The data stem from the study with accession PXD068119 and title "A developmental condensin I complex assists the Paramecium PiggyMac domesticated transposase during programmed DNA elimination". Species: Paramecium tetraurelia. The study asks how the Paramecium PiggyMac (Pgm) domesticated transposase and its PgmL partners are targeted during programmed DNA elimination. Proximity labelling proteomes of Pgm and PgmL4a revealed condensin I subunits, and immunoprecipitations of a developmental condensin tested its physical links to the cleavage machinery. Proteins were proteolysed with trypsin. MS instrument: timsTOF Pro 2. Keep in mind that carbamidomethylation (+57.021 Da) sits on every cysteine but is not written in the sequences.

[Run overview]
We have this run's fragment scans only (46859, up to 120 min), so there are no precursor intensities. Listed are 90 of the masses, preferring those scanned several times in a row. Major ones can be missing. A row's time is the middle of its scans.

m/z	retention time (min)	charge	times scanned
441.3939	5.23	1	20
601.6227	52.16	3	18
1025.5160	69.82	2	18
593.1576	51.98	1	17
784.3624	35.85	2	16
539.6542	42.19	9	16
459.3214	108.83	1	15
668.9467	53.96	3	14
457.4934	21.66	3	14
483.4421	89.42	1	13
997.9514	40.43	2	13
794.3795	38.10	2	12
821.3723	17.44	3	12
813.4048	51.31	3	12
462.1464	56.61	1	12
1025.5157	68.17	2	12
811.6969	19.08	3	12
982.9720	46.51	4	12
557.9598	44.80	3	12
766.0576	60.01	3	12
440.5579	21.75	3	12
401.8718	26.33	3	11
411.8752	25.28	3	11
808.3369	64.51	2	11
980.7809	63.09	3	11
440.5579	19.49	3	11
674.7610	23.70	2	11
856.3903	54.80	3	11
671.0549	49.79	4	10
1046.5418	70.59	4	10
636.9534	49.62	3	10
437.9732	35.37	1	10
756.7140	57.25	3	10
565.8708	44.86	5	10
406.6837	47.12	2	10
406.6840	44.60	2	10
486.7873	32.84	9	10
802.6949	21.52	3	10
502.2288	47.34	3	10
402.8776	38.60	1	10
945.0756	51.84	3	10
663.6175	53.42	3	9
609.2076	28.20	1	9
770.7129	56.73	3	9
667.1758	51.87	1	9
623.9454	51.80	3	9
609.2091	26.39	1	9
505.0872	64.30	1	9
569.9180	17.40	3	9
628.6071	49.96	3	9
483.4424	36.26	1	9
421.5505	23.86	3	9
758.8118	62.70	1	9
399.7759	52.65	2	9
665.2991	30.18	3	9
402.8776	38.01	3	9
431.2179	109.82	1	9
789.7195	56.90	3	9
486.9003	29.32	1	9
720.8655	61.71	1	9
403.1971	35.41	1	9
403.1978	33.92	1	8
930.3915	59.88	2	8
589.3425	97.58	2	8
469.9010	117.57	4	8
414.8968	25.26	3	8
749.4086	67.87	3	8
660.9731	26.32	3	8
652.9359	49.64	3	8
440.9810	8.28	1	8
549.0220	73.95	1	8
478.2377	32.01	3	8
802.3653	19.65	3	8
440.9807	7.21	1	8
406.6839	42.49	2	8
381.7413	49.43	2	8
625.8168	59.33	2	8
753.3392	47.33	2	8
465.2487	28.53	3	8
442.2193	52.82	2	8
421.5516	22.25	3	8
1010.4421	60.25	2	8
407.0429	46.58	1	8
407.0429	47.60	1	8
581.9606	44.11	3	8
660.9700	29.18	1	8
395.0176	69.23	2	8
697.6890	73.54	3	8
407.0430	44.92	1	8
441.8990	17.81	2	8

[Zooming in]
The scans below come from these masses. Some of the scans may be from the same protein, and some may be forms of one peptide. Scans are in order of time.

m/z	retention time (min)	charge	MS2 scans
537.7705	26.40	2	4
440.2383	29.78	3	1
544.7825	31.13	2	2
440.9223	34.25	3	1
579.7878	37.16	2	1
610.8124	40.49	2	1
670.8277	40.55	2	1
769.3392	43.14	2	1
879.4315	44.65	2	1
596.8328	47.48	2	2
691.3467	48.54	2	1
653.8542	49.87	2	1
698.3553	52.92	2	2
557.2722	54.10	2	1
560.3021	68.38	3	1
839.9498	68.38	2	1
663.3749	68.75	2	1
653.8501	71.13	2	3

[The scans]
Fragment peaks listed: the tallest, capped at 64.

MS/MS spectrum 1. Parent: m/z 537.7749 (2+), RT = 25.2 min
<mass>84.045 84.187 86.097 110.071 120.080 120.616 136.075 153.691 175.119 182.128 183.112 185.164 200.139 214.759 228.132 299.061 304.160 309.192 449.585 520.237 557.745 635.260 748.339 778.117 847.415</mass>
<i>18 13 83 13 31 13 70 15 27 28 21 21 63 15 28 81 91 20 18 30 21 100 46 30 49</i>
Proposed peptide: QVVIDTDER, high
Source protein: a variant or close relative of Uncharacterized protein (GSPATT00000747001, A0CJR8)
Explained peaks:
Imm-E-H2O	84.045
Imm-L/I	86.097
y1	175.119
a2	200.139
b2	228.132
y2	304.160
b3-H2O	309.192
y4	520.237
y5	635.260
y6	748.339
y7	847.415

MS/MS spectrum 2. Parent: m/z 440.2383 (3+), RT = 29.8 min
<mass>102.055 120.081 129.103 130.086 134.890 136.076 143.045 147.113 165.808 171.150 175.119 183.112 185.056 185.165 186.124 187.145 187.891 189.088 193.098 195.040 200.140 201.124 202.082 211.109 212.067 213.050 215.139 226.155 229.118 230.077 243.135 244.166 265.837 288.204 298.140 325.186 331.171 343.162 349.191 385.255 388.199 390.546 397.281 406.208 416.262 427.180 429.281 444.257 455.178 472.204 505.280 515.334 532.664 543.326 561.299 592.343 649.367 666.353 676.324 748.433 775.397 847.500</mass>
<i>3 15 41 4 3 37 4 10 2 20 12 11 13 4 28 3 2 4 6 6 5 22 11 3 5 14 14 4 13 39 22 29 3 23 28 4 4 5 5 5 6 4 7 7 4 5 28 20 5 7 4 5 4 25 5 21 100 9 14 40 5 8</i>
Proposed peptide: DNIEVVGYGKPK, high
Source protein: Elongation factor Tu (GSPATT00026400001, A0EFI6)
Explained peaks:
Imm-E	102.055
y1-H2O	129.103
y1-NH3	130.086
Imm-Y	136.076
y1	147.113
internal GK	186.124
internal EV-CO	201.124
a2	202.082
internal EV-H2O	211.109
b2-H2O	212.067
b2-NH3	213.050
internal IE-CO	215.139
y2-H2O	226.155
internal EV	229.118
b2	230.077
internal IE	243.135
y2	244.166
y6^2	325.186
b3	343.162
internal GYGK	406.208
y4	429.281
b4-NH3	455.178
b4	472.204
y5	592.343
y6	649.367
y7	748.433
y8	847.500

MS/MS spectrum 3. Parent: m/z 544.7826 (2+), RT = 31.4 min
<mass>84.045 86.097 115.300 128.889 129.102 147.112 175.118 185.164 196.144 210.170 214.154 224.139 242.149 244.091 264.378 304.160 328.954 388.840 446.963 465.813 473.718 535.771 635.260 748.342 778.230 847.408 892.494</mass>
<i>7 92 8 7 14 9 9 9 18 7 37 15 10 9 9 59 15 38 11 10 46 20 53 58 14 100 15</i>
Proposed peptide: QIVIDTDER, high
Source protein: Uncharacterized protein (GSPATT00000747001, A0CJR8)
Explained peaks:
Imm-E-H2O	84.045
Imm-L/I	86.097
y1	175.118
a2	214.154
b2-H2O	224.139
b2	242.149
y2	304.160
precursor-H2O^2	535.771
y5	635.260
y6	748.342
y7	847.408

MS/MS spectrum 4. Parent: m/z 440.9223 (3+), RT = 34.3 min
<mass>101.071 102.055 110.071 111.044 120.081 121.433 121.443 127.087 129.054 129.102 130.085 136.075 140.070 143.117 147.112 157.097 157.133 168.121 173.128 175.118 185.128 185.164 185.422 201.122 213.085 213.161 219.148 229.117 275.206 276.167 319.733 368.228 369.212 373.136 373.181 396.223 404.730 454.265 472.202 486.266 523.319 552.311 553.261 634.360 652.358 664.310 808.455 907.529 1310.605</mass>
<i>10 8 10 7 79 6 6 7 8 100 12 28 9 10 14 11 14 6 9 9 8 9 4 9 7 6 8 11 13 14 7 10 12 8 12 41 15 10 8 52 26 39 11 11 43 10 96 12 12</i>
Proposed peptide: QTAIVGVETFKK, high
Source protein: Elongation factor Tu (GSPATT00026400001, A0EFI6)
Explained peaks:
a1	101.071
Imm-E	102.055
Imm-F	120.081
y1-H2O	129.102
y1-NH3	130.085
y1	147.112
internal VG	157.097
internal AI-CO	157.133
internal AI	185.128
internal VE-CO	201.122
b2-NH3	213.085
internal VE	229.117
y2	275.206
internal FK	276.167
b4-H2O	396.223
y7^2	404.730
y8^2	454.265
y4	523.319
b6-H2O	552.311
y5-H2O	634.360
y5	652.358
y7	808.455
y8	907.529

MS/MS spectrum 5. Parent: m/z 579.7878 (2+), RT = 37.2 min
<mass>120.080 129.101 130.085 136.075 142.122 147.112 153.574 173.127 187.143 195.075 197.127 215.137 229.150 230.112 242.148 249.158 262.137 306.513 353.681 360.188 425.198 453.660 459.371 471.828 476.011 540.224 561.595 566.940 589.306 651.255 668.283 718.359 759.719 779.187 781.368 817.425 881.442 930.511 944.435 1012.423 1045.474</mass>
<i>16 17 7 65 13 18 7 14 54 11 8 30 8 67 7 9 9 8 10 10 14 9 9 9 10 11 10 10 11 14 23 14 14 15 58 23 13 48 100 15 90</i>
Proposed peptide: ITYIQDYDK, high
Source protein: a variant or close relative of Polyadenylate-binding protein (GSPATT00037691001, A0CEN5)
Explained peaks:
y1-H2O	129.101
y1-NH3	130.085
Imm-Y	136.075
y1	147.112
a2	187.143
b2-H2O	197.127
b2	215.137
internal IQ	242.148
y2	262.137
b3-H2O	360.188
y3	425.198
y4	540.224
y5-NH3	651.255
y5	668.283
y6	781.368
y7	944.435
y8	1045.474

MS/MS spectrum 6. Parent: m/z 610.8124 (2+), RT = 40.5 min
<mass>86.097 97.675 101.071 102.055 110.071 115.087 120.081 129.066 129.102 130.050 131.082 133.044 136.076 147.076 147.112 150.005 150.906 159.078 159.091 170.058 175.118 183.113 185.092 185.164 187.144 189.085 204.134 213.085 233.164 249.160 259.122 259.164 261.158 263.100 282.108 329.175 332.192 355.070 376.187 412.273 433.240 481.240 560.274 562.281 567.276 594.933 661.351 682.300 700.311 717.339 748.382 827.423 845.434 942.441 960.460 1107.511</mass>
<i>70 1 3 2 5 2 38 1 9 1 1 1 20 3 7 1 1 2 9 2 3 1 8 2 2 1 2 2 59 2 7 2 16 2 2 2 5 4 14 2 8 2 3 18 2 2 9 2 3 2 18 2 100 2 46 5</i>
Proposed peptide: LFDPSVETAGGK, high
Source protein: Polyadenylate-binding protein (GSPATT00037691001, A0CEN5)
Explained peaks:
Imm-L/I	86.097
internal AG-CO	101.071
Imm-E	102.055
Imm-F	120.081
internal AG	129.066
y1-H2O	129.102
y1	147.112
internal PS	185.092
y2	204.134
internal DP	213.085
a2	233.164
b2	261.158
internal FD	263.100
y4	332.192
b3	376.187
y5	433.240
b5	560.274
y6	562.281
y7	661.351
y8	748.382
y9-H2O	827.423
y9	845.434
b9	960.460

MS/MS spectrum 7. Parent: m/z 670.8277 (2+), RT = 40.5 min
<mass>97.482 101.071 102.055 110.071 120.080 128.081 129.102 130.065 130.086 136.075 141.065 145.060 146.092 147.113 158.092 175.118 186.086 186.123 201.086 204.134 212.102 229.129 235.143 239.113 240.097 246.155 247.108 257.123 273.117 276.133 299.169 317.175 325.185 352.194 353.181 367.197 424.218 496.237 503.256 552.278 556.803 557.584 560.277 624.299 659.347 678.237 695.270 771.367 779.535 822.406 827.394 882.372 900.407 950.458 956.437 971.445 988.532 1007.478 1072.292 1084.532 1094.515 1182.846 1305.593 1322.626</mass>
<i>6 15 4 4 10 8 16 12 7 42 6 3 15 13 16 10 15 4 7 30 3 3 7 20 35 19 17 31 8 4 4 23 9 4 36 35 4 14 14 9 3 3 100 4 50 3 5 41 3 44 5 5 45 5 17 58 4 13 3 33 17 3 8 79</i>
Proposed peptide: QQLAEFQEYGK, high
Source protein: Elongation factor Tu (GSPATT00026400001, A0EFI6)
Explained peaks:
a1	101.071
Imm-E	102.055
Imm-F	120.080
y1-H2O	129.102
y1-NH3	130.086
Imm-Y	136.075
y1	147.113
y2-H2O	186.123
internal AE	201.086
y2	204.134
a2	229.129
b2-H2O	239.113
b2-NH3	240.097
b2	257.123
internal FQ	276.133
b3-H2O	352.194
b3-NH3	353.181
y3	367.197
b4-NH3	424.218
y4	496.237
b5-H2O	552.278
y5	624.299
y6	771.367
y7	900.407
b8-H2O	956.437
y8	971.445
y9	1084.532

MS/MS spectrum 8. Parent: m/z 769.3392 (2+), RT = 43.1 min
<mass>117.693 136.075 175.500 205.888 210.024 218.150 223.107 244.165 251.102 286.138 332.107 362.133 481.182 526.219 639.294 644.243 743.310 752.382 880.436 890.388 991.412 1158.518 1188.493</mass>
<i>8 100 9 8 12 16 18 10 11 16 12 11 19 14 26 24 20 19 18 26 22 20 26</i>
Proposed peptide: YSEDYQIYEEAK, high
Source protein: Uncharacterized protein (GSPATT00000747001, A0CJR8)
Explained peaks:
Imm-Y	136.075
y2	218.150
a2	223.107
b2	251.102
internal SED	332.107
b3-H2O	362.133
y5	639.294
y6	752.382
y7	880.436
y9	1158.518

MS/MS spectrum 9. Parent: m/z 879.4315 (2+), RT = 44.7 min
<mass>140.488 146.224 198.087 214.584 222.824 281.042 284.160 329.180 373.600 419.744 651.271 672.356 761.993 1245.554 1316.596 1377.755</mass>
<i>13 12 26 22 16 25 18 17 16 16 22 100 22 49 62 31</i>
Proposed peptide: GSALLASNDQEPELGEK, fairly high
Source protein: Elongation factor Tu (GSPATT00026400001, A0EFI6)
Explained peaks:
b3-H2O	198.087
b4	329.180
y6	672.356
y11	1245.554
y12	1316.596

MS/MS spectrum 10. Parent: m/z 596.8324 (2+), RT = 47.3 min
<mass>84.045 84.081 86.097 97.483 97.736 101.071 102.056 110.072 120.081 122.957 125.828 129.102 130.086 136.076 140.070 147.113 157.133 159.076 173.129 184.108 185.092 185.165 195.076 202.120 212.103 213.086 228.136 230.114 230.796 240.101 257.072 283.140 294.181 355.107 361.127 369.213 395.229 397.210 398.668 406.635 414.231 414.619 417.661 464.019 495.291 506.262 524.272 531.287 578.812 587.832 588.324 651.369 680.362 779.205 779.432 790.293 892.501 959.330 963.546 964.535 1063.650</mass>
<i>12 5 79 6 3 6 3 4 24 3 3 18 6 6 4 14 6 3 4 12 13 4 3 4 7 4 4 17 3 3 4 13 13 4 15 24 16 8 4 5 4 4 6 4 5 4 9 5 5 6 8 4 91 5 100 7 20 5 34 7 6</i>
Relative to scan 4, this peptide measures about 128.09 Da lighter. Shared peaks include scan 4's y1. Moved by the same mass: scan 4's y4 to 395.229 (y3 here), y5 to 524.272 (y4 here), y7 to 680.362 (y6 here), y8 to 779.432 (y7 here).
Proposed peptide: QTAIVGVETFK, high
Source protein: Elongation factor Tu (GSPATT00026400001, A0EFI6)
Explained peaks:
Imm-E-H2O	84.045
Imm-K-NH3	84.081
Imm-L/I	86.097
a1	101.071
Imm-E	102.056
Imm-F	120.081
y1-H2O	129.102
y1-NH3	130.086
y1	147.113
a2	202.120
b2-H2O	212.103
b2-NH3	213.086
b2	230.114
b3-H2O	283.140
y2	294.181
y3	395.229
b4-NH3	397.210
b4	414.231
b5-H2O	495.291
y4-H2O	506.262
y4	524.272
precursor-H2O^2	587.832
precursor-NH3^2	588.324
y6	680.362
y7	779.432
y8	892.501
y9	963.546

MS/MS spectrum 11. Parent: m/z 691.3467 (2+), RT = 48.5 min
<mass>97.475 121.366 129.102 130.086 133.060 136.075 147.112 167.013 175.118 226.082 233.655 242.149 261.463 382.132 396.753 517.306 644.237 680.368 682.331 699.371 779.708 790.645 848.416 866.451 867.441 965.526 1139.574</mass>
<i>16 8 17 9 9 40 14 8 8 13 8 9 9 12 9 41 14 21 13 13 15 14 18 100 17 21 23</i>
Proposed peptide: QNSSVWYGATLR, high
Source protein: a variant or close relative of Uncharacterized protein (GSPATT00000747001, A0CJR8)
Explained peaks:
Imm-Y	136.075
y1	175.118
b2-NH3	226.082
y5	517.306
y6	680.368
precursor-H2O^2	682.331
y7	866.451
y8	965.526
y10	1139.574

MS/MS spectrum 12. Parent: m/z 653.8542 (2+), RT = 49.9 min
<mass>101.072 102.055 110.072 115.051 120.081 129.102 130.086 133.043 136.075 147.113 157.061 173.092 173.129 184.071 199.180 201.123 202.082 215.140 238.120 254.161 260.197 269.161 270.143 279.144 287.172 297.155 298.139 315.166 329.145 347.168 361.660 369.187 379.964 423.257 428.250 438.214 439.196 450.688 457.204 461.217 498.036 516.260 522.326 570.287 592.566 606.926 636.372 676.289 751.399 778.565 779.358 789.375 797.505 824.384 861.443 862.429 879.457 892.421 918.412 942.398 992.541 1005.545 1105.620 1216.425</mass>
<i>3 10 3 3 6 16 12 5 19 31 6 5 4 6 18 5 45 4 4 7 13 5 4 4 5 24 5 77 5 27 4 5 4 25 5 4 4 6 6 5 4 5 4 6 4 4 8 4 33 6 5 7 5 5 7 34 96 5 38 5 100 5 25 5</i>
Proposed peptide: NSLIQDNVYIK, high
Source protein: Uncharacterized protein (GSPATT00000747001, A0CJR8)
Explained peaks:
Imm-Q	101.072
y1-H2O	129.102
y1-NH3	130.086
Imm-Y	136.075
y1	147.113
internal SL-CO	173.129
b2-H2O	184.071
internal SL	201.123
b2	202.082
y2	260.197
a3	287.172
b3-H2O	297.155
b3-NH3	298.139
b3	315.166
internal DNV	329.145
y3	423.257
b4	428.250
internal QDNV	457.204
y4	522.326
y5	636.372
y6	751.399
y7-H2O	861.443
y7-NH3	862.429
y7	879.457
y8	992.541
y9	1105.620

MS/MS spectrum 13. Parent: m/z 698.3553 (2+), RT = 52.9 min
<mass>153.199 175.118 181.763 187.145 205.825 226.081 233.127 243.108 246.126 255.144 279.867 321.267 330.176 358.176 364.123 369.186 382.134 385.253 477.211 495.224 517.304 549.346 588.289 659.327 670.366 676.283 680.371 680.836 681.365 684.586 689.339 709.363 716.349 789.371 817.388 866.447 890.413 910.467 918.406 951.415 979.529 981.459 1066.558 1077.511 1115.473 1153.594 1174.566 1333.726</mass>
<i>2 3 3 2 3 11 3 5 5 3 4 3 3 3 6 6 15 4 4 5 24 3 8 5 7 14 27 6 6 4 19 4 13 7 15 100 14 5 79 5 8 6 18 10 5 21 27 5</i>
Proposed peptide: QNSSIWYGATLR, high
Source protein: Uncharacterized protein (GSPATT00000747001, A0CJR8)
Explained peaks:
y1	175.118
b2-NH3	226.081
b2	243.108
y5	517.304
y6	680.371
precursor-H2O^2	689.339
y7	866.447
b8-H2O	918.406
y8	979.529
y9	1066.558
y10	1153.594

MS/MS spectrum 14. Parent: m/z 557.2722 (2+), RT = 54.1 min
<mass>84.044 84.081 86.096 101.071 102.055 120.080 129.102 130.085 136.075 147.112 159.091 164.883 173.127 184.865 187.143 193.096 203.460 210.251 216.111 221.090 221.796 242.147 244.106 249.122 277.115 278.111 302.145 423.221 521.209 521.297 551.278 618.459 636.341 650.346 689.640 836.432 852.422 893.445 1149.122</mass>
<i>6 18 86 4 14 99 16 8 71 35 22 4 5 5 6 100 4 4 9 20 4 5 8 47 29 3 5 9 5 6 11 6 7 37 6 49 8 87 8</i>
Proposed peptide: GYGWVQFEK, high
Source protein: Polyadenylate-binding protein (GSPATT00037691001, A0CEN5)
Explained peaks:
Imm-E-H2O	84.044
Imm-K-NH3	84.081
Imm-Q	101.071
Imm-E	102.055
Imm-F	120.080
y1-H2O	129.102
y1-NH3	130.085
Imm-Y	136.075
y1	147.112
Imm-W	159.091
a2	193.096
internal GW-CO	216.111
b2	221.090
internal GW	244.106
internal FE-CO	249.122
internal FE	277.115
b3	278.111
y3	423.221
y4	551.278
y5	650.346
y6	836.432
y7	893.445

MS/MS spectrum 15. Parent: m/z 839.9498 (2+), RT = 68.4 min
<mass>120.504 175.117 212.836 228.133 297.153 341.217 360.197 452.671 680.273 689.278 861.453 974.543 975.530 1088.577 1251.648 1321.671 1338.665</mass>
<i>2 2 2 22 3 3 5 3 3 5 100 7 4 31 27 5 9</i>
Proposed peptide: LNLSYNLPLYQGQR, high
Source protein: Elongation factor Tu (GSPATT00026400001, A0EFI6)
Explained peaks:
y1	175.117
b2	228.133
b3	341.217
y3	360.197
y7	861.453
y8	974.543
y9	1088.577
y10	1251.648
y11	1338.665

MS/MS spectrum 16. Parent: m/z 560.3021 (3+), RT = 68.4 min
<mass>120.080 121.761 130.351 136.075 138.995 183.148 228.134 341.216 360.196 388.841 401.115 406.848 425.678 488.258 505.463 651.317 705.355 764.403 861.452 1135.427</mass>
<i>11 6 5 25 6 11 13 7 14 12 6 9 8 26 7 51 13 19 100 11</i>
Same neutral mass as scan 15, at another charge and at about the same time. Recurring here: that scan's b2, b3, y3 and y7.
Proposed peptide: LNLSYNLPLYQGQR, high
Source protein: Elongation factor Tu (GSPATT00026400001, A0EFI6)
Explained peaks:
Imm-Y	136.075
b2	228.134
b3	341.216
y3	360.196
y4	488.258
y5	651.317
b6	705.355
y6	764.403
y7	861.452

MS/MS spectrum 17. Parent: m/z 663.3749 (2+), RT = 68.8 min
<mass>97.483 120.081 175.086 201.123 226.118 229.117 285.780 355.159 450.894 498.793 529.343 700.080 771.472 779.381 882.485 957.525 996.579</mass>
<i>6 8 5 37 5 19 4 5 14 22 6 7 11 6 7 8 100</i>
Proposed peptide: DITPQELQILR, fairly high
Source protein: Uncharacterized protein (GSPATT00000747001, A0CJR8)
Explained peaks:
a2	201.123
internal PQ	226.118
b2	229.117
internal PQE	355.159
y8^2	498.793
y4	529.343
y6	771.472
y8	996.579

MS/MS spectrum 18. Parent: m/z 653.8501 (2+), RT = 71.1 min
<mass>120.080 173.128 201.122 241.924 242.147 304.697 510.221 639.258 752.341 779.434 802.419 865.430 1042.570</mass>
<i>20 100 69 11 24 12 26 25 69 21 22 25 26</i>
Proposed peptide: SILQLLETM(ox)DK, high
Source protein: Elongation factor Tu (GSPATT00026400001, A0EFI6)
Explained peaks:
a2	173.128
b2	201.122
internal LQ	242.147
y4	510.221
y5	639.258
y6	752.341
y7	865.430
y9-CH4SO	1042.570

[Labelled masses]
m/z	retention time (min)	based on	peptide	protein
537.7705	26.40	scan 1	QVVIDTDER	a variant or close relative of Uncharacterized protein (A0CJR8)
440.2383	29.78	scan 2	DNIEVVGYGKPK	Elongation factor Tu (A0EFI6)
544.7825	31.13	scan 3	QIVIDTDER	Uncharacterized protein (A0CJR8)
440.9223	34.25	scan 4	QTAIVGVETFKK	Elongation factor Tu (A0EFI6)
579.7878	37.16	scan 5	ITYIQDYDK	a variant or close relative of Polyadenylate-binding protein (A0CEN5)
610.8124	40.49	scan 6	LFDPSVETAGGK	Polyadenylate-binding protein (A0CEN5)
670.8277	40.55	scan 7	QQLAEFQEYGK	Elongation factor Tu (A0EFI6)
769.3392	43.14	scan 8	YSEDYQIYEEAK	Uncharacterized protein (A0CJR8)
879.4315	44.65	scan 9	GSALLASNDQEPELGEK	Elongation factor Tu (A0EFI6)
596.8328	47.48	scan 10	QTAIVGVETFK	Elongation factor Tu (A0EFI6)
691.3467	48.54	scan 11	QNSSVWYGATLR	a variant or close relative of Uncharacterized protein (A0CJR8)
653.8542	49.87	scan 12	NSLIQDNVYIK	Uncharacterized protein (A0CJR8)
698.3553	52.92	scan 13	QNSSIWYGATLR	Uncharacterized protein (A0CJR8)
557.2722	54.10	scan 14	GYGWVQFEK	Polyadenylate-binding protein (A0CEN5)
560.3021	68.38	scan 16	LNLSYNLPLYQGQR	Elongation factor Tu (A0EFI6)
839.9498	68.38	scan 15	LNLSYNLPLYQGQR	Elongation factor Tu (A0EFI6)
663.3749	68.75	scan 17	DITPQELQILR	Uncharacterized protein (A0CJR8)
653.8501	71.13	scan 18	SILQLLETM(ox)DK	Elongation factor Tu (A0EFI6)

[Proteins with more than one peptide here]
- Scans 1, 3, 8, 11, 12, 13 and 17: 7 peptides of Uncharacterized protein (GSPATT00000747001, A0CJR8) or of its close relatives.
- Scans 2, 4, 7, 9, 10, 15, 16 and 18: 7 peptides of Elongation factor Tu (GSPATT00026400001, A0EFI6). These scans cover residues 58-68, 192-219, 262-285 and 375-388 of its 471 residues.
- Scans 5, 6 and 14: 3 peptides of Polyadenylate-binding protein (GSPATT00037691001, A0CEN5) or of its close relatives.